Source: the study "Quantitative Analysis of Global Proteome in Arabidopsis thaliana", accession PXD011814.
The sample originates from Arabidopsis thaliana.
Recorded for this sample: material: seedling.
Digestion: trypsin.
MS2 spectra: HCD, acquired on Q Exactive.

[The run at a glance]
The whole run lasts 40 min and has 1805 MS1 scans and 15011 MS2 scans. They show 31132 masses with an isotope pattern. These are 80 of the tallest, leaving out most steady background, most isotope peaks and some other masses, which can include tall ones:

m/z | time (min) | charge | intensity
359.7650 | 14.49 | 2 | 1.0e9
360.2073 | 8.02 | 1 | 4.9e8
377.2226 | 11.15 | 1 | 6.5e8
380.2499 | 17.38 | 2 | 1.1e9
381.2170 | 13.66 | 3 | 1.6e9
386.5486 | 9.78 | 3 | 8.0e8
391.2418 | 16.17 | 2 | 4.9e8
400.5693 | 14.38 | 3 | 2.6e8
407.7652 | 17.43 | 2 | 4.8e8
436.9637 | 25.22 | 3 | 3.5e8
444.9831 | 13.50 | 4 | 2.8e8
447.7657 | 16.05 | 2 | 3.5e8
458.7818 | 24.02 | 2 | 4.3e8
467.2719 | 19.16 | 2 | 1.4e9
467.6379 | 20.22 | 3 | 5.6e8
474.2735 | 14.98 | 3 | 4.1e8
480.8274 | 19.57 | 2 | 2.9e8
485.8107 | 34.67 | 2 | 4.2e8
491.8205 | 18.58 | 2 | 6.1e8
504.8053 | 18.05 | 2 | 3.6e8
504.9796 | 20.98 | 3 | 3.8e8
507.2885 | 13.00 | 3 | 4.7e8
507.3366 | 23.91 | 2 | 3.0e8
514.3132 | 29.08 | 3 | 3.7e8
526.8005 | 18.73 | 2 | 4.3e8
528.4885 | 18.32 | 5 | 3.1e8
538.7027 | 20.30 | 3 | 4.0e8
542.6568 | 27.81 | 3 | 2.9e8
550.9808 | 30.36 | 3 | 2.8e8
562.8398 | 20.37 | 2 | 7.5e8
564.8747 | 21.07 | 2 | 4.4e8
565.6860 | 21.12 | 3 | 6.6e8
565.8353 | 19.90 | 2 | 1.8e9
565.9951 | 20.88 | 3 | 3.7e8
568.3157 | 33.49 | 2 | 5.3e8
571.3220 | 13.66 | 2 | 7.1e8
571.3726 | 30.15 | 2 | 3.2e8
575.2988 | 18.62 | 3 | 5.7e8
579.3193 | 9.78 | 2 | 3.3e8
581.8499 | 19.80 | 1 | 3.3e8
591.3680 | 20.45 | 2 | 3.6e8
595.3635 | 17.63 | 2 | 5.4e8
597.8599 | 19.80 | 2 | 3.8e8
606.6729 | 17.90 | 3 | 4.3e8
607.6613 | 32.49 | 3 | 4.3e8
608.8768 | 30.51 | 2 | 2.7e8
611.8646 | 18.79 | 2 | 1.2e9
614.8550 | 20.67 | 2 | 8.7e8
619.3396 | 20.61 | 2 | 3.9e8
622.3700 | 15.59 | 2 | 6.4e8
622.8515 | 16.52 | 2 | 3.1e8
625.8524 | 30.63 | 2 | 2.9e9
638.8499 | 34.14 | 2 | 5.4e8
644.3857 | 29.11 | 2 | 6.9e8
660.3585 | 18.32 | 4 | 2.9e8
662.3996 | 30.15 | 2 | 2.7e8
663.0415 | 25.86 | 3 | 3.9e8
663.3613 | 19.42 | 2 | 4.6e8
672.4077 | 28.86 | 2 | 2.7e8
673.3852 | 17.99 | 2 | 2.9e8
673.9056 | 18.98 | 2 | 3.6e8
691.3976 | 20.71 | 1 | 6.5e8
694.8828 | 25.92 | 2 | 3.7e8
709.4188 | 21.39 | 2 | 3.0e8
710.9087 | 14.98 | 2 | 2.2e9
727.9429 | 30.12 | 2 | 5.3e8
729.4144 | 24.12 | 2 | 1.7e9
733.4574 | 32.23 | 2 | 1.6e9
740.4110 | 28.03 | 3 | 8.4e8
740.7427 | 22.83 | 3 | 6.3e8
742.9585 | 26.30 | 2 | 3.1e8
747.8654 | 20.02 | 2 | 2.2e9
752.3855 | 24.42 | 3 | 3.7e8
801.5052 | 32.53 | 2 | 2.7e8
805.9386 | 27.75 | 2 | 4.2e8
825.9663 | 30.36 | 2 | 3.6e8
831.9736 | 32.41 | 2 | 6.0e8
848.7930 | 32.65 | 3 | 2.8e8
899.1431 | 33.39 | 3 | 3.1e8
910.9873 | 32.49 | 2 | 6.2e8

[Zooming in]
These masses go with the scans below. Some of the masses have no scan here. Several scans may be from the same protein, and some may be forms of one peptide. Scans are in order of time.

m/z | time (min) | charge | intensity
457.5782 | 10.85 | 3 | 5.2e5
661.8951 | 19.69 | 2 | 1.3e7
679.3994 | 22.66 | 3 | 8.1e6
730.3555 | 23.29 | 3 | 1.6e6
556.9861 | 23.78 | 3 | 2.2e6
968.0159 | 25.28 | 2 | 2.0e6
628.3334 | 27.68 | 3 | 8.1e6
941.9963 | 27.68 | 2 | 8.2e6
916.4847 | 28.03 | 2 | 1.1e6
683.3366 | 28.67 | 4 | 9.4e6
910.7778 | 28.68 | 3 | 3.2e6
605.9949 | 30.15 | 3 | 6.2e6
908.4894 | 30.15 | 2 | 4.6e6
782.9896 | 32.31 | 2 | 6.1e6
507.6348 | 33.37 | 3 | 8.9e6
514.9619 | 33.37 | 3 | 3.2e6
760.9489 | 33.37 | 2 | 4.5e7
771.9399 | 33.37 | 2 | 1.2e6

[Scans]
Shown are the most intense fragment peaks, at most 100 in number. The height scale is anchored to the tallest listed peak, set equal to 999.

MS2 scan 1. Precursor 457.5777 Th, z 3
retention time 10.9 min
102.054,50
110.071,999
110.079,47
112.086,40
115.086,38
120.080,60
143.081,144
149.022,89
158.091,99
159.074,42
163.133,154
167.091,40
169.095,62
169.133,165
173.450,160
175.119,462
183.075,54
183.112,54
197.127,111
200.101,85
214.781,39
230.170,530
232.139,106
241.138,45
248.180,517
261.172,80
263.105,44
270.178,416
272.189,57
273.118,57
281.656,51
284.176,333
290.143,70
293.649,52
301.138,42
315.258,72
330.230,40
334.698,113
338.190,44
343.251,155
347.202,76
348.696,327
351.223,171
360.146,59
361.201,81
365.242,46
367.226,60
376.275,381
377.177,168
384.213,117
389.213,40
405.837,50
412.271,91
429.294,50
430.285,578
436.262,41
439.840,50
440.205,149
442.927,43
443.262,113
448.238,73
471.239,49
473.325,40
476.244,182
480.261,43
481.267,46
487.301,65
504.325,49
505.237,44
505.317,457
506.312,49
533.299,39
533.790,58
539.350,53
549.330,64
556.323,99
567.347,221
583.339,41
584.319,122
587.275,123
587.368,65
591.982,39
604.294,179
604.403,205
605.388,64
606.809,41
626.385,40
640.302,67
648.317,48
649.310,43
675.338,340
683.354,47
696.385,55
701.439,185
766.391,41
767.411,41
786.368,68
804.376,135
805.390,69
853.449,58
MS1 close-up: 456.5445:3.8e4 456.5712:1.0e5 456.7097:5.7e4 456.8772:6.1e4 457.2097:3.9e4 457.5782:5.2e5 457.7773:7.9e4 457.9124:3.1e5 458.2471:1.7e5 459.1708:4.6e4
Peak identities:
- y(1) +R, 175.119
- y(2) +D, 290.143
- y(3) +S, 377.177
- y(4) +V, 476.244
- y(5) +Q, 604.294
- y(6) +A, 675.338
- y(7) +E, 804.376
- b(1) +(tmt)-I, 343.251
- b(2) +S, 430.285
- b(3) +H, 567.347
- b(3)(2+), 284.176
- b(4) +E, 696.385
- b(4)(2+), 348.696
- b(5) +A, 767.411
- b(5)(2+), 384.213
- b(6)(2+) +Q, 448.238
- y(1)-NH3, 158.091
- y(2)-NH3, 273.118
- y(3)-NH3, 360.146
- y(5)-NH3, 587.275
- y(5)-H2O(2+), 293.649
- y(7)-H2O, 786.368
- b(2)-H2O, 412.271
- b(3)-H2O, 549.330
- a(1), 315.258
- a(3), 539.350
- int(AQ), 200.101
- E immonium, 102.054
- H immonium, 110.071
- R-NH3 immonium, 112.086
- cleaved tag, 230.170
ID: (tmt)-ISHEAQVSDR, 0.99
Source protein: Casein kinase 1-like protein 4 (CKL4, Q8LPI7)

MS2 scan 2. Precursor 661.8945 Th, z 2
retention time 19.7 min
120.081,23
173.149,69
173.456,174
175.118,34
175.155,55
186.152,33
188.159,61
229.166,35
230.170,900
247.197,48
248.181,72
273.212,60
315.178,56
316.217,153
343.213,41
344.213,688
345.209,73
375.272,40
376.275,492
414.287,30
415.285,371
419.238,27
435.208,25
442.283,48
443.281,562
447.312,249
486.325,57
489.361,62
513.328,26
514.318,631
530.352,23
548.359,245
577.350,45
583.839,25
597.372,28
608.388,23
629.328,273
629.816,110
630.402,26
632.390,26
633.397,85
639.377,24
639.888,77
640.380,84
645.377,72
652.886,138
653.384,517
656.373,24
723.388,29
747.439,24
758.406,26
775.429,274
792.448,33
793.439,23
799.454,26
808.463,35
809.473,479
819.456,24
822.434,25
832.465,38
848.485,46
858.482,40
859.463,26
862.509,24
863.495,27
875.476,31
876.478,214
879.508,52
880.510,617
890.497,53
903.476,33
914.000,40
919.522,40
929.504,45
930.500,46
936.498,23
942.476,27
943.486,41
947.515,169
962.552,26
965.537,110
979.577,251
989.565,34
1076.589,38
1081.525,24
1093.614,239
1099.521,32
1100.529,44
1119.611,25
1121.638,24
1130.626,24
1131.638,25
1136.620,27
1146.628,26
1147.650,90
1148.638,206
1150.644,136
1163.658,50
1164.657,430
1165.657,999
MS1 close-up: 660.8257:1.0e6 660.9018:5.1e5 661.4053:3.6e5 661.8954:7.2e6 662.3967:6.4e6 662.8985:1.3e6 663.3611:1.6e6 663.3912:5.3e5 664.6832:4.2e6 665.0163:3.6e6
Peak identities:
- y(1) +K(tmt), 376.275
- y(2) +A, 447.312
- y(3) +T, 548.359
- y(5) +FN, 809.473
- y(6) +A, 880.510
- y(7) +V, 979.577
- b(1) +(tmt)-N, 344.213
- b(2) +V, 443.281
- b(3) +A, 514.318
- b(5) +FN, 775.429
- b(6) +T, 876.478
- b(7) +A, 947.515
- y(3)-H2O, 530.352
- y(4)-NH3, 645.377
- y(5)-NH3, 792.448
- y(7)-NH3, 962.552
- b(5)-NH3, 758.406
- b(7)-H2O, 929.504
- a(1), 316.217
- a(2), 415.285
- a(3), 486.325
- a(5), 747.439
- a(6), 848.485
- a(7), 919.522
- parent-H2O(2+), 652.886
- parent-NH3(2+), 653.384
- F immonium, 120.081
- cleaved tag, 230.170
- b(7)-H2O iso1, 930.500
ID: (tmt)-NVAFNTAK(tmt), 0.98
Source protein: Beta-galactosidase 16 (BGAL16, Q8GX69) (or a close relative)

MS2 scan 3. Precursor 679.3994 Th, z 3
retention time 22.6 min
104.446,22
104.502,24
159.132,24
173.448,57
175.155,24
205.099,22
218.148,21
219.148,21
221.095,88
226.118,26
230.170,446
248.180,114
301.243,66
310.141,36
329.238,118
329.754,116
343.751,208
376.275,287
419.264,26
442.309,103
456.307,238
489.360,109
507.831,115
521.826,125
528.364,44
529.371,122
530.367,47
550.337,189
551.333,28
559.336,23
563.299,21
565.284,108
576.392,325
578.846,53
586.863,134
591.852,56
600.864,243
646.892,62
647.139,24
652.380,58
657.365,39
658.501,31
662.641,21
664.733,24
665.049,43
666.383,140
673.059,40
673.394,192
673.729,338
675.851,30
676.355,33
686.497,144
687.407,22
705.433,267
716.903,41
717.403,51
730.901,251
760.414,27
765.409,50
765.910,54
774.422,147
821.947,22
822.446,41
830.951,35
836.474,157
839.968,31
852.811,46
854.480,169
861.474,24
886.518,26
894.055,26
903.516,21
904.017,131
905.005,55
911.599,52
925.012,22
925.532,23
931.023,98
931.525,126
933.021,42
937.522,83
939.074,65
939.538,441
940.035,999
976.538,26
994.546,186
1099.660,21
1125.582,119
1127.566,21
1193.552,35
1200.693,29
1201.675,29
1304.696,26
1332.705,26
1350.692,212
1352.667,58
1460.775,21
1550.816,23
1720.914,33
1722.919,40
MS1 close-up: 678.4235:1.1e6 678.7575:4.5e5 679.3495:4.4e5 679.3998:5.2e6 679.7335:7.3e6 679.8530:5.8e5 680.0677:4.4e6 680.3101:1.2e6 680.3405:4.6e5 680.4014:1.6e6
Peak identities:
- y(1) +K(tmt), 376.275
- y(2) +L, 489.360
- y(3) +S, 576.392
- y(4) +E, 705.433
- y(5) +M, 836.474
- y(6) +T, 937.522
- y(7) +G, 994.546
- y(8) +M, 1125.582
- y(8)(2+), 563.299
- y(10) +PQ, 1350.692
- y(10)(2+), 675.851
- y(11)(2+) +K(tmt), 854.480
- b(1) +(tmt)-V, 329.238
- b(2) +K(tmt), 686.497
- b(2)(2+), 343.751
- b(4) +PQ, 911.599
- b(4)(2+), 456.307
- b(5)(2+) +M, 521.826
- b(6) +G, 1099.660
- b(6)(2+), 550.337
- b(7)(2+) +T, 600.864
- b(8)(2+) +M, 666.383
- b(9)(2+) +E, 730.901
- b(10)(2+) +S, 774.422
- b(11)(2+) +L, 830.951
- y(7)-H2O, 976.538
- b(7)-H2O(2+), 591.852
- b(10)-H2O(2+), 765.409
- b(10)-NH3(2+), 765.910
- b(11)-H2O(2+), 821.947
- b(11)-NH3(2+), 822.446
- a(1), 301.243
- a(2), 658.501
- parent-H2O(3+), 673.394
- parent-NH3(3+), 673.729
- int(PQ), 226.118
- cleaved tag, 230.170
- y(10)(2+) iso1, 676.355
ID: (tmt)-VK(tmt)PQMGTMESLK(tmt), 0.99
Source protein: ADP,ATP carrier protein 2, chloroplastic (AATP2, P92935)

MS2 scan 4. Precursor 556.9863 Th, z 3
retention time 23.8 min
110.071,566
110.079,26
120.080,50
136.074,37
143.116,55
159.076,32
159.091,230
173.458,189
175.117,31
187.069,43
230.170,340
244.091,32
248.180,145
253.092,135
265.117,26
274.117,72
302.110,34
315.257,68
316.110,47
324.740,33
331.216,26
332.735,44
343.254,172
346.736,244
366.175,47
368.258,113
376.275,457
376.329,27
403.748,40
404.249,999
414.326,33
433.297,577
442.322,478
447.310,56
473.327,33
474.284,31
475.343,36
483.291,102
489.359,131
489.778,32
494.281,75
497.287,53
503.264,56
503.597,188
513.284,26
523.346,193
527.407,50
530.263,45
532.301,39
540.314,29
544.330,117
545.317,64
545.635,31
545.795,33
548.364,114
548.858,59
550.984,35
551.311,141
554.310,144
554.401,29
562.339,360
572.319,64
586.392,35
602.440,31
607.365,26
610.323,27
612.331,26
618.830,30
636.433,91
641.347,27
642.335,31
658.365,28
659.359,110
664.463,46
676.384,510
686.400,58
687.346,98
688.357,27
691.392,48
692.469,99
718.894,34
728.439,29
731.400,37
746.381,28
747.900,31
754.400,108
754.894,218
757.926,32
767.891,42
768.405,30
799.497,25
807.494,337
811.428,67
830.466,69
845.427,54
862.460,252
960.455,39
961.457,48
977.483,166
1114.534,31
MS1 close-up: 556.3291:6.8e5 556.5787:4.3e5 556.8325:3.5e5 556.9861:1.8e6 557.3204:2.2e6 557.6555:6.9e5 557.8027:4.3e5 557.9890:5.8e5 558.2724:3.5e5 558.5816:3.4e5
Peak identities:
- y(1) +K(tmt), 376.275
- y(2) +G, 433.297
- y(3) +E, 562.339
- y(4) +N, 676.384
- y(5) +W, 862.460
- y(6) +D, 977.483
- y(7) +H, 1114.534
- b(1) +(tmt)-I, 343.254
- b(2) +V, 442.322
- b(4) +LH, 692.469
- b(4)(2+), 346.736
- b(5) +D, 807.494
- b(5)(2+), 404.249
- b(6)(2+) +W, 497.287
- b(7)(2+) +N, 554.310
- b(8)(2+) +E, 618.830
- y(3)-H2O, 544.330
- y(3)-NH3, 545.317
- y(4)-H2O, 658.365
- y(4)-NH3, 659.359
- y(5)-NH3, 845.427
- y(6)-NH3, 960.455
- b(7)-NH3(2+), 545.795
- b(8)-NH3(2+), 610.323
- a(1), 315.257
- a(2), 414.326
- a(3), 527.407
- parent-H2O(3+), 550.984
- parent-NH3(3+), 551.311
- int(EG-CO), 159.076
- int(EG), 187.069
- int(NE), 244.091
- int(HD), 253.092
- int(DW-CO), 274.117
- int(DW), 302.110
- int(LHD), 366.175
- H immonium, 110.071
- W immonium, 159.091
- cleaved tag, 230.170
- y(6)-NH3 iso1, 961.457
ID: (tmt)-IVLHDWNEGK(tmt), 0.99
Source protein: Guanine nucleotide-binding protein-like NSN1 (NSN1, Q9M8Z5)

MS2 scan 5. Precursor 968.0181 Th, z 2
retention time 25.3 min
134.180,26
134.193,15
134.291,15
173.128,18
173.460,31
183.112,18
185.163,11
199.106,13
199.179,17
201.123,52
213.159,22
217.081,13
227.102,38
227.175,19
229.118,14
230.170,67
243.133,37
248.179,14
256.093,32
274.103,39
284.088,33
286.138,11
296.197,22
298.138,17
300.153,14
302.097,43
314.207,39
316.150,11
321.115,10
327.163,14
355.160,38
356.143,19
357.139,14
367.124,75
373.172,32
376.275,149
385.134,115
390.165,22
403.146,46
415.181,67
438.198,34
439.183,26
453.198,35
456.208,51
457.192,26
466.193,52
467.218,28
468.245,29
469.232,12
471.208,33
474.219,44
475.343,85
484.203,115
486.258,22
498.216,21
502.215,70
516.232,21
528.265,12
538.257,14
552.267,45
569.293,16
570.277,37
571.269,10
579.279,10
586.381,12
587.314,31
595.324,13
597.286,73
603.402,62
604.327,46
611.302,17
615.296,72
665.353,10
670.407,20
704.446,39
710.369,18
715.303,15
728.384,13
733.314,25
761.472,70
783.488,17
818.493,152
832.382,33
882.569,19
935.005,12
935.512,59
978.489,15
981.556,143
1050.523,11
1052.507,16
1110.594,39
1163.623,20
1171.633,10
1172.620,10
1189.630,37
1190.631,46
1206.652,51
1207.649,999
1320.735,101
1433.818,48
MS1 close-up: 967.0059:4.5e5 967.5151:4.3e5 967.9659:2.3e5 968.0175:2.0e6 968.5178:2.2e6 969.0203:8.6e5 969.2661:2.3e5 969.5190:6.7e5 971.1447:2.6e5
Peak identities:
- y(1) +K(tmt), 376.275
- y(2) +V, 475.343
- y(3) +Q, 603.402
- y(4) +T, 704.446
- y(5) +G, 761.472
- y(6) +G, 818.493
- y(7) +Y, 981.556
- y(8) +E, 1110.594
- y(9) +P, 1207.649
- y(9)(2+), 604.327
- y(10) +L, 1320.735
- y(11) +L, 1433.818
- b(3) +EGD, 302.097
- b(4) +T, 403.146
- b(5) +V, 502.215
- b(6) +L, 615.296
- b(7) +L, 728.384
- y(3)-NH3, 586.381
- y(9)-H2O, 1189.630
- y(9)-NH3, 1190.631
- y(9)-H2O(2+), 595.324
- b(3)-H2O, 284.088
- b(4)-H2O, 385.134
- b(5)-H2O, 484.203
- b(6)-H2O, 597.286
- b(7)-H2O, 710.369
- a(3), 274.103
- a(5), 474.219
- int(TV-CO), 173.128
- int(TV-H2O), 183.112
- int(VL-CO), 185.163
- int(PE-CO), 199.106
- int(LL-CO), 199.179
- int(TV), 201.123
- int(VL), 213.159
- int(DT), 217.081
- int(PE), 227.102
- int(LL), 227.175
- int(TVL-H2O), 296.197
- int(DTV-H2O), 298.138
- int(TVL), 314.207
- int(DTV), 316.150
- int(GDTV), 373.172
- int(PEY), 390.165
- cleaved tag, 230.170
ID: EGDTVLLPEYGGTQVK(tmt), 0.99
Source protein: 10 kDa chaperonin, mitochondrial (CPN10, P34893)

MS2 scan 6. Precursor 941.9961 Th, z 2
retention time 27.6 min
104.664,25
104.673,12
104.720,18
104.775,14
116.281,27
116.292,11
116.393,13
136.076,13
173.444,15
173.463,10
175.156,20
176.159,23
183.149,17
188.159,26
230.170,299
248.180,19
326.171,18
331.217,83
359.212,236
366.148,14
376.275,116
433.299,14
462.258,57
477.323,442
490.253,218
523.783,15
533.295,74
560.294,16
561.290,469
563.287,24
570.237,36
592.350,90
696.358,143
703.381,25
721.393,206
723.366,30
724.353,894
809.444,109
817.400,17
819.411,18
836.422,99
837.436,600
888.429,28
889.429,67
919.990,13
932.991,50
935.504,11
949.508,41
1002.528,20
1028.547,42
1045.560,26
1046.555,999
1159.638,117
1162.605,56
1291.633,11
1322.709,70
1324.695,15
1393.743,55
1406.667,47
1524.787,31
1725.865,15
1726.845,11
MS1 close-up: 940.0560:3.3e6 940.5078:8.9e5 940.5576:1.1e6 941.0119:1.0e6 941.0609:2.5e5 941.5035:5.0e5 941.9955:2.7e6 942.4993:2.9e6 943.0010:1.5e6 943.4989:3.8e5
Peak identities:
- y(1) +K(tmt), 376.275
- y(2) +T, 477.323
- y(3) +D, 592.350
- y(4) +E, 721.393
- y(5) +D, 836.422
- y(6) +L, 949.508
- y(7) +P, 1046.555
- y(7)(2+), 523.783
- y(8) +I, 1159.638
- y(9) +Y, 1322.709
- y(10) +A, 1393.743
- y(11) +M, 1524.787
- b(1) +(tmt)-E, 359.212
- b(2) +M, 490.253
- b(3) +A, 561.290
- b(4) +Y, 724.353
- b(5) +I, 837.436
- b(8) +PLD, 1162.605
- b(9) +E, 1291.633
- b(10) +D, 1406.667
- y(4)-H2O, 703.381
- y(7)-H2O, 1028.547
- a(1), 331.217
- a(2), 462.258
- a(3), 533.295
- a(4), 696.358
- a(5), 809.444
- parent-H2O(2+), 932.991
- int(PLD), 326.171
- int(MAY), 366.148
- int(PLDED), 570.237
- Y immonium, 136.076
- cleaved tag, 230.170
ID: (tmt)-EMAYIPLDEDTK(tmt), 0.99
Source protein: ADP,ATP carrier protein 2, chloroplastic (AATP2, P92935) (or a close relative)

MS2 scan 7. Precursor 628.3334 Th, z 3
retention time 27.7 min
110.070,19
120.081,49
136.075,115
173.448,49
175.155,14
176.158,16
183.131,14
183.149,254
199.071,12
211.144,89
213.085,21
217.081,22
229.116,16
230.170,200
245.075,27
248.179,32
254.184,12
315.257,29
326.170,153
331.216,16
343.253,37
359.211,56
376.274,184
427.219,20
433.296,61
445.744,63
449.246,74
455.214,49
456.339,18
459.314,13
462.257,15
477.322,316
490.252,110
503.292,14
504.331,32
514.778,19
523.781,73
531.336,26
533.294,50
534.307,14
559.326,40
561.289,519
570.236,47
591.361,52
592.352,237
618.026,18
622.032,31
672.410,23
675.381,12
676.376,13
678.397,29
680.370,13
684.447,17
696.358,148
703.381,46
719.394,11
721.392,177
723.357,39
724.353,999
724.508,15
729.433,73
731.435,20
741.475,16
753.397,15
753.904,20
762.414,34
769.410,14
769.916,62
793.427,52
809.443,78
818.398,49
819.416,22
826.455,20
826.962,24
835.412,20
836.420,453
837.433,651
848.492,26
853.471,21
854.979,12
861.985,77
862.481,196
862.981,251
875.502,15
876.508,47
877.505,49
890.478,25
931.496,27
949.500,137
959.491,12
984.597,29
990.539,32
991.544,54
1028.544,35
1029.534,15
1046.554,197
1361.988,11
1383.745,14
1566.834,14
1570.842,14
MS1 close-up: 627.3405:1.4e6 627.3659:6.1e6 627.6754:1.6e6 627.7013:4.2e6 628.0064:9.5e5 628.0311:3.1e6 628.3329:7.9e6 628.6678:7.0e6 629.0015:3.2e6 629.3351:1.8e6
Same neutral mass as scan 6, at another charge and at about the same time. Recurring here: scan 6's y(1), y(2), y(3), y(4), y(5), y(6), y(7) and y(7)(2+).
Peak identities:
- y(1) +K(tmt), 376.274
- y(2) +T, 477.322
- y(3) +D, 592.352
- y(4) +E, 721.392
- y(5) +D, 836.420
- y(6) +L, 949.500
- y(7) +P, 1046.554
- y(7)(2+), 523.781
- b(1) +(tmt)-E, 359.211
- b(2) +M, 490.252
- b(3) +A, 561.289
- b(4) +Y, 724.353
- b(5) +I, 837.433
- y(2)-H2O, 459.314
- y(4)-H2O, 703.381
- y(6)-H2O, 931.496
- y(7)-H2O, 1028.544
- y(7)-NH3, 1029.534
- y(7)-H2O(2+), 514.778
- a(1), 331.216
- a(2), 462.257
- a(3), 533.294
- a(4), 696.358
- a(5), 809.443
- int(IP-CO), 183.149
- int(DT-H2O), 199.071
- int(IP), 211.144
- int(DT), 217.081
- int(LD), 229.116
- int(DE), 245.075
- int(PLD), 326.170
- int(PLDE), 455.214
- int(PLDED), 570.236
- Y immonium, 136.075
- cleaved tag, 230.170
ID: (tmt)-EMAYIPLDEDTK(tmt), 0.99
Source protein: ADP,ATP carrier protein 2, chloroplastic (AATP2, P92935) (or a close relative)

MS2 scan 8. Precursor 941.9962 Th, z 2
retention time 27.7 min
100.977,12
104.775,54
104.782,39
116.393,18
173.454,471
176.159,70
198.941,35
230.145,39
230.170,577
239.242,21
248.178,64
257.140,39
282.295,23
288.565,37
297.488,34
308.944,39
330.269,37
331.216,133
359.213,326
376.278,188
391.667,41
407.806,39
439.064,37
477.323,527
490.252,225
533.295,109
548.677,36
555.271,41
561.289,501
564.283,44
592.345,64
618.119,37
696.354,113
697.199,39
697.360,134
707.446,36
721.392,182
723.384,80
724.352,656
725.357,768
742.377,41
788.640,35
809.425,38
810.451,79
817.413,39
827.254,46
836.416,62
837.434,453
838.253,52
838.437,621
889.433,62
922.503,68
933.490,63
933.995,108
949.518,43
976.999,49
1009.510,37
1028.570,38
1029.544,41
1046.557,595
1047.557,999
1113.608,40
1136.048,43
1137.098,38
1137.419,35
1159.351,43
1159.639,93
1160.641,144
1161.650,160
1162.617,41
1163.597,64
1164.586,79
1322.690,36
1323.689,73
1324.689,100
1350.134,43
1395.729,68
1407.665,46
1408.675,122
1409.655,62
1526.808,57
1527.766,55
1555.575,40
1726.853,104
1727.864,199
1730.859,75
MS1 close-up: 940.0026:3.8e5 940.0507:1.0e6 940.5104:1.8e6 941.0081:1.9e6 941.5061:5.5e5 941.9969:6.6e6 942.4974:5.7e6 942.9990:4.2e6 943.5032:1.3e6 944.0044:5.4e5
The same precursor as scan 6 and at about the same time. Recurring here: that scan's y(2), y(3), y(4), y(5), y(6), y(7), y(8) and y(9).
Peak identities:
- y(1) +K(tmt), 376.278
- y(2) +T, 477.323
- y(3) +D, 592.345
- y(4) +E, 721.392
- y(5) +D, 836.416
- y(6) +L, 949.518
- y(7) +P, 1046.557
- y(8) +I, 1159.639
- y(9) +Y, 1322.690
- y(10)(2+) +A, 697.360
- b(1) +(tmt)-E, 359.213
- b(2) +M, 490.252
- b(3) +A, 561.289
- b(4) +Y, 724.352
- b(5) +I, 837.434
- b(7) +PL, 1047.557
- b(8) +D, 1162.617
- b(7)-H2O, 1029.544
- a(1), 331.216
- a(3), 533.295
- a(4), 696.354
- parent-NH3(2+), 933.490
- cleaved tag, 230.170
- parent-NH3(2+) iso1, 933.995
ID: (tmt)-EMAYIPLDEDTK(tmt), 0.99
Source protein: ADP,ATP carrier protein 2, chloroplastic (AATP2, P92935) (or a close relative)

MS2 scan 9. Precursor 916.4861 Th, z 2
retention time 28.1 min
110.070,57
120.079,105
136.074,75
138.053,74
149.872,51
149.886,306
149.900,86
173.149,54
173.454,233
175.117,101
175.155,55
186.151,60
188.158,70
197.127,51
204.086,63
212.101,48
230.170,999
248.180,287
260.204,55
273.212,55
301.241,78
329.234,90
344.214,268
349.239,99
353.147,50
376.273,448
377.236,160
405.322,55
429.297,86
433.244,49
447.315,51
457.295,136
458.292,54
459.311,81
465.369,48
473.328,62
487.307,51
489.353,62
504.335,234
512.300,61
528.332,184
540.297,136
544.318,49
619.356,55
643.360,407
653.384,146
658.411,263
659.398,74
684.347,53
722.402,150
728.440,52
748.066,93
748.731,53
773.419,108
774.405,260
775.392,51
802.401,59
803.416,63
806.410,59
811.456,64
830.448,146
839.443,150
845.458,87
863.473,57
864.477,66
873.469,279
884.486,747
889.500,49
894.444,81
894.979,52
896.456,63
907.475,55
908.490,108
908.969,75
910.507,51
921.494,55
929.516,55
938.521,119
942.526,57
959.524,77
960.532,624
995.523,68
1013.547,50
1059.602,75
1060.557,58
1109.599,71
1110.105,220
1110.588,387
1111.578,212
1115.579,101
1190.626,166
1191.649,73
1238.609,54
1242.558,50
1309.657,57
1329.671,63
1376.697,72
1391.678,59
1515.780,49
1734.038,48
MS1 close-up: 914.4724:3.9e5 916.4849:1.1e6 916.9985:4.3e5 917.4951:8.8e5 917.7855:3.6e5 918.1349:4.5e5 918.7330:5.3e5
Peak identities:
- y(1) +K(tmt), 376.273
- y(5), 722.402
- y(7) +GN(deam), 894.444
- b(1) +(tmt)-F, 377.236
- b(2) +Y, 540.297
- b(3) +L, 653.384
- b(5) +GE, 839.443
- b(6) +V, 938.521
- b(7) +G, 995.523
- b(10) +N(deam)GA, 1238.609
- b(11) +A, 1309.657
- y(2)-CH4SO, 459.311
- y(7)-CH4SO, 830.448
- y(8)-CH4SO, 929.516
- y(10)-CH4SO, 1115.579
- a(1), 349.239
- a(2), 512.300
- parent-CH4SO(2+), 884.486
- parent-H2O(2+), 907.475
- F immonium, 120.079
- Y immonium, 136.074
- cleaved tag, 230.170
ID: (tmt)-FYLGEVGN(deam)GAAM(ox)K(tmt), 0.98
Source protein: Glyoxylate/succinic semialdehyde reductase 2, chloroplastic (GLYR2, F4I907)

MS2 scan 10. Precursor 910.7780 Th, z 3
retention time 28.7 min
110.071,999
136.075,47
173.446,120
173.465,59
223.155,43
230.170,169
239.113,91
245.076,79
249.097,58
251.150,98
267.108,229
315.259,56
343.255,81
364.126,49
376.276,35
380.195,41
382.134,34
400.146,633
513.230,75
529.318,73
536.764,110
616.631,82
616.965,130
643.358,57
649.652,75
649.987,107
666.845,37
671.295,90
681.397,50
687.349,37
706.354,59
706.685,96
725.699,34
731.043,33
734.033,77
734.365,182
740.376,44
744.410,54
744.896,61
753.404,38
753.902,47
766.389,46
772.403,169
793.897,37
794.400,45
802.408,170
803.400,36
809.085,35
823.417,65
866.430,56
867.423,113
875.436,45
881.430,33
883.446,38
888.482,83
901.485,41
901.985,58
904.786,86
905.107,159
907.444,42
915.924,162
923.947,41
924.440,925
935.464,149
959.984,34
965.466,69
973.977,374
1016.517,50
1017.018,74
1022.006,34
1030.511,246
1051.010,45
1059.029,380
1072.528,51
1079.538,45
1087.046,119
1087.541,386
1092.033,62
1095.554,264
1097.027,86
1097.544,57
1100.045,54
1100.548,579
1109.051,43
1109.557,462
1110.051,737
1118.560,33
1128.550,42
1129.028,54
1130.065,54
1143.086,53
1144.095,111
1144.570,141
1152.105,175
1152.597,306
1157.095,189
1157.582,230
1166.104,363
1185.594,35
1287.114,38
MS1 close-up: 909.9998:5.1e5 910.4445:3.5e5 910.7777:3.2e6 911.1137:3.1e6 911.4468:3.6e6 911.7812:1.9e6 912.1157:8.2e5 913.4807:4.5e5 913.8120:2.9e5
Peak identities:
- y(3) +HED, 400.146
- y(4) +L, 513.230
- y(6) +GT, 671.295
- y(8) +VL, 883.446
- b(1) +(tmt)-L, 343.255
- b(3) +GE, 529.318
- b(4) +N, 643.358
- b(5) +E, 772.403
- b(6) +Y, 935.464
- b(7) +H, 1072.528
- b(7)(2+), 536.764
- b(8) +L, 1185.594
- b(9)(2+) +F, 666.845
- b(10)(2+) +R, 744.896
- b(11)(2+) +D, 802.408
- b(13)(2+) +ED, 924.440
- b(14)(2+) +V, 973.977
- b(15)(2+) +L, 1030.511
- b(16)(2+) +G, 1059.029
- b(17)(2+) +T, 1109.557
- b(18)(2+) +L, 1166.104
- y(2)-H2O, 245.076
- y(3)-H2O, 382.134
- b(11)-NH3(2+), 793.897
- b(13)-NH3(2+), 915.924
- b(14)-NH3(2+), 965.466
- b(15)-NH3(2+), 1022.006
- b(17)-H2O(2+), 1100.548
- b(18)-H2O(2+), 1157.095
- b(18)-NH3(2+), 1157.582
- a(1), 315.259
- a(5), 744.410
- parent-H2O(3+), 904.786
- parent-NH3(3+), 905.107
- int(HL-CO), 223.155
- int(HE-CO), 239.113
- int(HE-H2O), 249.097
- int(HL), 251.150
- int(HE), 267.108
- int(LHE), 380.195
- H immonium, 110.071
- Y immonium, 136.075
- cleaved tag, 230.170
- b(11)-NH3(2+) iso1, 794.400
- b(17)(2+) iso1, 1110.051
ID: (tmt)-LGENEYHLFRDEDVLGTLHED, 0.99
Source protein: 10 kDa chaperonin, mitochondrial (CPN10, P34893)

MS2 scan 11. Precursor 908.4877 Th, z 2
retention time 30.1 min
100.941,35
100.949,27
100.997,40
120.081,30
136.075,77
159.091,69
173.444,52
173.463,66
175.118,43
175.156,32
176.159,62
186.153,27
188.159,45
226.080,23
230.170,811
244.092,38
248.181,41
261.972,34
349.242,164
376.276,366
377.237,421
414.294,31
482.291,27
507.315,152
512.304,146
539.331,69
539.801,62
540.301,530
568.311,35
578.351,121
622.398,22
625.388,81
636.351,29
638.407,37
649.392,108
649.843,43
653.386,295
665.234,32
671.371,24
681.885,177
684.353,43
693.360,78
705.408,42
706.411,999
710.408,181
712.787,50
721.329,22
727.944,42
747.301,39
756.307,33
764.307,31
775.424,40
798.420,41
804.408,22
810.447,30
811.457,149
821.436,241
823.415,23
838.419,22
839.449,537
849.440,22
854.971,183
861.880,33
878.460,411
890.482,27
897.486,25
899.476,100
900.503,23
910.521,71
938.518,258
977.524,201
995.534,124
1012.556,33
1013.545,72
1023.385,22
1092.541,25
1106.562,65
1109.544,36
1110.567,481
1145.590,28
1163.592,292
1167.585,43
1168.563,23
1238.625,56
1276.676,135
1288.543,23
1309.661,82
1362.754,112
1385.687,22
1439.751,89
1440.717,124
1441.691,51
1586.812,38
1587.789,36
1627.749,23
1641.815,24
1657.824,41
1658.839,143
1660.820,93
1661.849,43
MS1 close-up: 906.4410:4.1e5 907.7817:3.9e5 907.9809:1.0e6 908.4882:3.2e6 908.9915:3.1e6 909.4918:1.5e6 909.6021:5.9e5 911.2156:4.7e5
Against scan 9, the neutral mass is about 16.00 Da lighter. Shared peaks include scan 9's b(2), b(3), b(5), b(6), b(7), b(10), b(11) and y(1). Shifted by that mass: scan 9's y(5) to 706.411, y(7) to 878.460.
Peak identities:
- y(1) +K(tmt), 376.276
- y(2) +M, 507.315
- y(3) +A, 578.351
- y(4) +A, 649.392
- y(5) +G, 706.411
- y(6) +N(deam), 821.436
- y(7) +G, 878.460
- y(8) +V, 977.524
- y(9) +E, 1106.562
- y(10) +G, 1163.592
- y(11) +L, 1276.676
- y(12) +Y, 1439.751
- b(1) +(tmt)-F, 377.237
- b(2) +Y, 540.301
- b(3) +L, 653.386
- b(4) +G, 710.408
- b(5) +E, 839.449
- b(6) +V, 938.518
- b(7) +G, 995.534
- b(8) +N(deam), 1110.567
- b(9) +G, 1167.585
- b(10) +A, 1238.625
- b(11) +A, 1309.661
- y(6)-NH3, 804.408
- y(10)-H2O, 1145.590
- a(1), 349.242
- a(2), 512.304
- a(3), 625.388
- a(5), 811.457
- a(6), 910.521
- parent-H2O(2+), 899.476
- int(N(deam)GA), 244.092
- F immonium, 120.081
- Y immonium, 136.075
- cleaved tag, 230.170
ID: (tmt)-FYLGEVGN(deam)GAAMK(tmt), 0.99
Source protein: Glyoxylate/succinic semialdehyde reductase 2, chloroplastic (GLYR2, F4I907)

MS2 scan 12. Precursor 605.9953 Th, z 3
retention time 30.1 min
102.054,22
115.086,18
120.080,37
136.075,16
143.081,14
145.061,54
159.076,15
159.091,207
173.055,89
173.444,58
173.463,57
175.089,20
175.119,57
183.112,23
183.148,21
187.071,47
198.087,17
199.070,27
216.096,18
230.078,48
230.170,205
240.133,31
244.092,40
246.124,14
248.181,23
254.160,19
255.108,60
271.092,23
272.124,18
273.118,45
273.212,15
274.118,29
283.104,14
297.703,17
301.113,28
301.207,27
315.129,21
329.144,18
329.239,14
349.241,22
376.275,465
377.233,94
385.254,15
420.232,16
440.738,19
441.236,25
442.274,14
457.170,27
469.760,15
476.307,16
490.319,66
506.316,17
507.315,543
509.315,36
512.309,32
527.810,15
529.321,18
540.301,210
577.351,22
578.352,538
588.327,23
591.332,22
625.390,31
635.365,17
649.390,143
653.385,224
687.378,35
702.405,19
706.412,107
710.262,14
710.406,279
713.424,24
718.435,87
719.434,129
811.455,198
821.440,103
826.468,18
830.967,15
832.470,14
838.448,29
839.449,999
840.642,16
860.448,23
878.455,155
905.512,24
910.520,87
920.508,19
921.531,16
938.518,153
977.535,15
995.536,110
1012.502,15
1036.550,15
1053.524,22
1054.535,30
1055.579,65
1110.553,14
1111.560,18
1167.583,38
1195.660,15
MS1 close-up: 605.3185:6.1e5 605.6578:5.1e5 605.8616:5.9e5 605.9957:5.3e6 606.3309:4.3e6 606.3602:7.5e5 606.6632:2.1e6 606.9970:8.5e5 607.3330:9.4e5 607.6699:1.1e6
The same neutral mass as scan 11, at another charge and at about the same time. Recurring here: that scan's y(1), y(2), y(3), y(4), y(5), y(6), y(7) and y(8).
Peak identities:
- y(1) +K(tmt), 376.275
- y(2) +M, 507.315
- y(2)(2+), 254.160
- y(3) +A, 578.352
- y(4) +A, 649.390
- y(5) +G, 706.412
- y(6) +N(deam), 821.440
- y(7) +G, 878.455
- y(8) +V, 977.535
- b(1) +(tmt)-F, 377.233
- b(2) +Y, 540.301
- b(3) +L, 653.385
- b(4) +G, 710.406
- b(5) +E, 839.449
- b(6) +V, 938.518
- b(7) +G, 995.536
- b(9) +N(deam)G, 1167.583
- b(6)-H2O, 920.508
- a(1), 349.241
- a(2), 512.309
- a(3), 625.390
- a(5), 811.455
- a(6), 910.520
- int(AA-CO), 115.086
- int(AA), 143.081
- int(GN(deam)-CO), 145.061
- int(GE-CO), 159.076
- int(GN(deam)), 173.055
- int(GE), 187.071
- int(GN(deam)G), 230.078
- int(N(deam)GA), 244.092
- int(VGN(deam)), 272.124
- int(GN(deam)GA), 301.113
- int(N(deam)GAA), 315.129
- int(VGN(deam)G), 329.144
- E immonium, 102.054
- F immonium, 120.080
- Y immonium, 136.075
- cleaved tag, 230.170
ID: (tmt)-FYLGEVGN(deam)GAAMK(tmt), 0.99
Source protein: Glyoxylate/succinic semialdehyde reductase 2, chloroplastic (GLYR2, F4I907)

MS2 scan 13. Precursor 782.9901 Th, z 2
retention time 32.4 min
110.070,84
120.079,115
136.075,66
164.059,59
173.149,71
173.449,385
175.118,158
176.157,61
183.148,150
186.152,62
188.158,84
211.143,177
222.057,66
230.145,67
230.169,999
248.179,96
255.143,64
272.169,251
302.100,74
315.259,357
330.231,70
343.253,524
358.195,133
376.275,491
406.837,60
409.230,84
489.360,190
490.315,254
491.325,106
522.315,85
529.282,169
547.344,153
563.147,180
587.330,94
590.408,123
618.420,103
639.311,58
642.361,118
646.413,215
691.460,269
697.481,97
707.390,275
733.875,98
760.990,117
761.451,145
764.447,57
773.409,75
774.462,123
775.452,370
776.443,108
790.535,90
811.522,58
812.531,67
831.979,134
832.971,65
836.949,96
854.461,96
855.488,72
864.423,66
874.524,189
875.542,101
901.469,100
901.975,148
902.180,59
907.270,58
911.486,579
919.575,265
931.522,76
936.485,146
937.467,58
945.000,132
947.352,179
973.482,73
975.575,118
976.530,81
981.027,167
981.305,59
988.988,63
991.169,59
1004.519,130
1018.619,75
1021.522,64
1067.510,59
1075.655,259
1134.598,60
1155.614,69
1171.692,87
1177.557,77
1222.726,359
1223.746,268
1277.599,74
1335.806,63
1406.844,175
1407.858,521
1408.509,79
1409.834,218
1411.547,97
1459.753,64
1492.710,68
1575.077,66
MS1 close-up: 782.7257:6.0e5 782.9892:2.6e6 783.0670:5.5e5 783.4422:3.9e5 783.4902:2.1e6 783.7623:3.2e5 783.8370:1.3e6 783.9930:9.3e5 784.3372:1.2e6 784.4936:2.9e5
Peak identities:
- y(1) +K(tmt), 376.275
- y(2) +L, 489.360
- y(3) +T, 590.408
- y(4) +T, 691.460
- y(5) +V, 790.535
- y(6) +E, 919.575
- y(7) +V, 1018.619
- y(8) +G, 1075.655
- y(9) +F, 1222.726
- b(1) +(tmt)-I, 343.253
- b(2) +F, 490.315
- b(3) +G, 547.344
- b(4) +V, 646.413
- b(5) +E, 775.452
- b(6) +V, 874.524
- b(7) +T, 975.575
- b(9)-H2O, 1171.692
- a(1), 315.259
- a(4), 618.420
- parent-NH3(2+), 774.462
- F immonium, 120.079
- cleaved tag, 230.169
ID: (tmt)-IFGVEVTTLK(tmt), 0.99
Source protein: ADP,ATP carrier protein 2, chloroplastic (AATP2, P92935)

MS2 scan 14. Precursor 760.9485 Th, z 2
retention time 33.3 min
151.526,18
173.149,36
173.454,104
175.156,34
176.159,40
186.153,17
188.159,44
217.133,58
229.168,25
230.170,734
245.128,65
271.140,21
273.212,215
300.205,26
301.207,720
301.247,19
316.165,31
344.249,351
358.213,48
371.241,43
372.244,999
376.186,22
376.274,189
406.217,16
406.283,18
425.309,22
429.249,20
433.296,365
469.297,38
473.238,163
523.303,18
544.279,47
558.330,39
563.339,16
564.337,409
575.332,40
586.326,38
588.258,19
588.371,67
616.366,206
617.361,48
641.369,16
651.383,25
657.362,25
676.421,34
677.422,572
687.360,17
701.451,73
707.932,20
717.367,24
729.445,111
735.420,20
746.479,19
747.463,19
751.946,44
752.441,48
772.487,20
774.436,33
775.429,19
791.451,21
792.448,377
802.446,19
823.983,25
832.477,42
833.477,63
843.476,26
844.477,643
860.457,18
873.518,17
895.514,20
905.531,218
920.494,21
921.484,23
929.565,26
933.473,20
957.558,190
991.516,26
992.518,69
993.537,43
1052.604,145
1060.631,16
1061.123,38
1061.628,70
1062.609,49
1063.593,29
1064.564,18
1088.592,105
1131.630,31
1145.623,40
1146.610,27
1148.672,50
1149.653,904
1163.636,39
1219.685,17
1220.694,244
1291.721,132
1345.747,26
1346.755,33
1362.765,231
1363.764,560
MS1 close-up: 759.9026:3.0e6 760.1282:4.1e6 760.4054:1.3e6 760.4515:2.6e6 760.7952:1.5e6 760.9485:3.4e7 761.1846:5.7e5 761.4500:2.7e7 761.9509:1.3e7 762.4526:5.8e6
Peak identities:
- y(1) +K(tmt), 376.274
- y(2) +G, 433.296
- y(3) +M, 564.337
- y(4) +I, 677.422
- y(5) +D, 792.448
- y(6) +L, 905.531
- y(7) +F, 1052.604
- y(8) +P, 1149.653
- y(8)(2+), 575.332
- y(9) +A, 1220.694
- b(1) +(tmt)-A, 301.207
- b(2) +A, 372.244
- b(3) +P, 469.297
- b(4) +F, 616.366
- b(5) +L, 729.445
- b(6) +D, 844.477
- b(7) +I, 957.558
- b(8) +M, 1088.592
- b(9) +G, 1145.623
- y(5)-H2O, 774.436
- a(1), 273.212
- a(2), 344.249
- a(4), 588.371
- a(5), 701.451
- a(7), 929.565
- parent-H2O(2+), 751.946
- parent-NH3(2+), 752.441
- int(PF-CO), 217.133
- int(PF), 245.128
- int(APF), 316.165
- int(PFL), 358.213
- int(FLD), 376.186
- int(APFL), 429.249
- int(PFLD), 473.238
- int(PFLDI), 586.326
- int(PFLDIM), 717.367
- cleaved tag, 230.170
ID: (tmt)-AAPFLDIMGK(tmt), 0.99
Source protein: Glyoxylate/succinic semialdehyde reductase 2, chloroplastic (GLYR2, F4I907)

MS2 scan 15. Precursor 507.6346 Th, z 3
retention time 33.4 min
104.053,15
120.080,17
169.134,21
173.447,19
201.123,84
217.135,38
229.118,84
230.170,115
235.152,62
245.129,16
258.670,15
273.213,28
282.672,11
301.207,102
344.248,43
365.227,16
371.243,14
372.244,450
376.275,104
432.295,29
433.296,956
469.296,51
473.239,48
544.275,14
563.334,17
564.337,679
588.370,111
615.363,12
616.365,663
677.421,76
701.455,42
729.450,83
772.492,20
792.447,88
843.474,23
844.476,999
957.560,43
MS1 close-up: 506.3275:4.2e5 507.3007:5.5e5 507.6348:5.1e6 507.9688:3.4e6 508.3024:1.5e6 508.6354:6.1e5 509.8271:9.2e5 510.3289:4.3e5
Same neutral mass as scan 14, in a different charge state and at about the same time. Shared peaks include that scan's b(5), b(6), b(7), y(1), y(2), y(3), y(4) and y(5).
Peak identities:
- y(1) +K(tmt), 376.275
- y(2) +G, 433.296
- y(3) +M, 564.337
- y(3)(2+), 282.672
- y(4) +I, 677.421
- y(5) +D, 792.447
- b(1) +(tmt)-A, 301.207
- b(2) +A, 372.244
- b(3) +P, 469.296
- b(4) +F, 616.365
- b(5) +L, 729.450
- b(6) +D, 844.476
- b(7) +I, 957.560
- a(1), 273.213
- a(2), 344.248
- a(4), 588.370
- a(5), 701.455
- int(LD-CO), 201.123
- int(PF-CO), 217.135
- int(LD), 229.118
- int(PF), 245.129
- int(PFLD), 473.239
- M immonium, 104.053
- F immonium, 120.080
- cleaved tag, 230.170
ID: (tmt)-AAPFLDIMGK(tmt), 0.99
Source protein: Glyoxylate/succinic semialdehyde reductase 2, chloroplastic (GLYR2, F4I907)

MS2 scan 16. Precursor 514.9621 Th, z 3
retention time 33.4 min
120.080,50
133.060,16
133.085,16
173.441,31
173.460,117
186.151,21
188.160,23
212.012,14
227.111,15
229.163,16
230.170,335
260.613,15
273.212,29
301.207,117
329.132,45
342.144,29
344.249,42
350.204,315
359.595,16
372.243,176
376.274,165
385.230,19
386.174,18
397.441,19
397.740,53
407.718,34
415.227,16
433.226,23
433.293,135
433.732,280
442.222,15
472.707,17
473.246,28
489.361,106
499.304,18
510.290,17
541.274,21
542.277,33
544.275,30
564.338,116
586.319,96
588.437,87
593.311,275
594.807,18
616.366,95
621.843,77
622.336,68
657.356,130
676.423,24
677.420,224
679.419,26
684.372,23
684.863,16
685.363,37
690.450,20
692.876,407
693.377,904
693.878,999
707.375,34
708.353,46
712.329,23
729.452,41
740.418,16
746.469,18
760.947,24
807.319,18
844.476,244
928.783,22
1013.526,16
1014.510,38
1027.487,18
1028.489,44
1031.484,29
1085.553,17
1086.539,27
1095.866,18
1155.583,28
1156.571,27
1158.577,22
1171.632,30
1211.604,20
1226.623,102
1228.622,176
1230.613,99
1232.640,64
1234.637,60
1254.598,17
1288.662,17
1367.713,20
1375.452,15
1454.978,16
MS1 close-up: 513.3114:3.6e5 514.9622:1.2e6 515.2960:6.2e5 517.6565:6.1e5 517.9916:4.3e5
Relative to scan 14, the neutral mass is about 21.98 Da heavier. Recurring here: scan 14's b(1), b(2), b(4), b(5), y(1), y(2), y(3) and y(4). Shifted by that mass, divided by the ion's charge: scan 14's y(8) to 1171.632, y(8)(2+) to 586.319.
Peak identities:
- y(1) +K(tmt), 376.274
- y(2) +G, 433.293
- y(3) +M, 564.338
- y(4) +I, 677.420
- y(5)(2+) +D(na), 407.718
- y(8) +PFL, 1171.632
- y(8)(2+), 586.319
- y(9)(2+) +A, 621.843
- b(1) +(tmt)-A, 301.207
- b(2) +A, 372.243
- b(4) +PF, 616.366
- b(5) +L, 729.452
- a(1), 273.212
- a(2), 344.249
- F immonium, 120.080
- cleaved tag, 230.170
ID: (tmt)-AAPFLDIMGK(tmt), carrying a sodium ion in place of a proton (+21.982 Da) at an undetermined site, 0.90
Source protein: Glyoxylate/succinic semialdehyde reductase 2, chloroplastic (GLYR2, F4I907)

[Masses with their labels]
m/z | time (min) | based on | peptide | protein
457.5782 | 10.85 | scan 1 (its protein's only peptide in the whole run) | (tmt)-ISHEAQVSDR | CKL4 (rests on one peptide)
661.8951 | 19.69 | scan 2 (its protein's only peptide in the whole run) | (tmt)-NVAFNTAK(tmt) | BGAL16 (or a close relative) (rests on one peptide)
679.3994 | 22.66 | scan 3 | (tmt)-VK(tmt)PQMGTMESLK(tmt) | AATP2
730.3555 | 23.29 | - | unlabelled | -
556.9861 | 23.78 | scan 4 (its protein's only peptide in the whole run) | (tmt)-IVLHDWNEGK(tmt) | NSN1 (rests on one peptide)
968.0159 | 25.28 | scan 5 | EGDTVLLPEYGGTQVK(tmt) | CPN10
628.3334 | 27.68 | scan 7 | (tmt)-EMAYIPLDEDTK(tmt) | AATP2 (or a close relative)
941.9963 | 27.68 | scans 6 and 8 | (tmt)-EMAYIPLDEDTK(tmt) | AATP2 (or a close relative)
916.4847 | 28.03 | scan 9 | (tmt)-FYLGEVGN(deam)GAAM(ox)K(tmt) | GLYR2
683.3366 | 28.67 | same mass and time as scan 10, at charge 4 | (tmt)-LGENEYHLFRDEDVLGTLHED | CPN10
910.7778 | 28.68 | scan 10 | (tmt)-LGENEYHLFRDEDVLGTLHED | CPN10
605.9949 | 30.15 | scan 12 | (tmt)-FYLGEVGN(deam)GAAMK(tmt) | GLYR2
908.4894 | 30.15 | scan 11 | (tmt)-FYLGEVGN(deam)GAAMK(tmt) | GLYR2
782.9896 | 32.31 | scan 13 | (tmt)-IFGVEVTTLK(tmt) | AATP2
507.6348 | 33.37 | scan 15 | (tmt)-AAPFLDIMGK(tmt) | GLYR2
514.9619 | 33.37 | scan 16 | (tmt)-AAPFLDIMGK(tmt) plus a sodium ion in place of a proton (+21.982 Da), site not determined | GLYR2
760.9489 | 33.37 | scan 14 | (tmt)-AAPFLDIMGK(tmt) | GLYR2
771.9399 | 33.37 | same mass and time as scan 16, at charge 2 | (tmt)-AAPFLDIMGK(tmt) + a sodium ion in place of a proton (+21.982 Da) (site open) | GLYR2

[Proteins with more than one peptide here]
- Scans 3, 6, 7, 8 and 13: 3 peptides of ADP,ATP carrier protein 2, chloroplastic (AATP2, P92935). These scans cover residues 102-111, 346-357 and 498-509 of its 618 residues. 1 of the peptides could also come from a close relative.
- Scans 5 and 10: 2 peptides of 10 kDa chaperonin, mitochondrial (CPN10, P34893). These scans cover residues 62-98 of its 98 residues.
- Scans 9, 11, 12, 14, 15 and 16: 2 peptides of Glyoxylate/succinic semialdehyde reductase 2, chloroplastic (GLYR2, F4I907). These scans cover residues 212-221 and 224-236 of its 358 residues.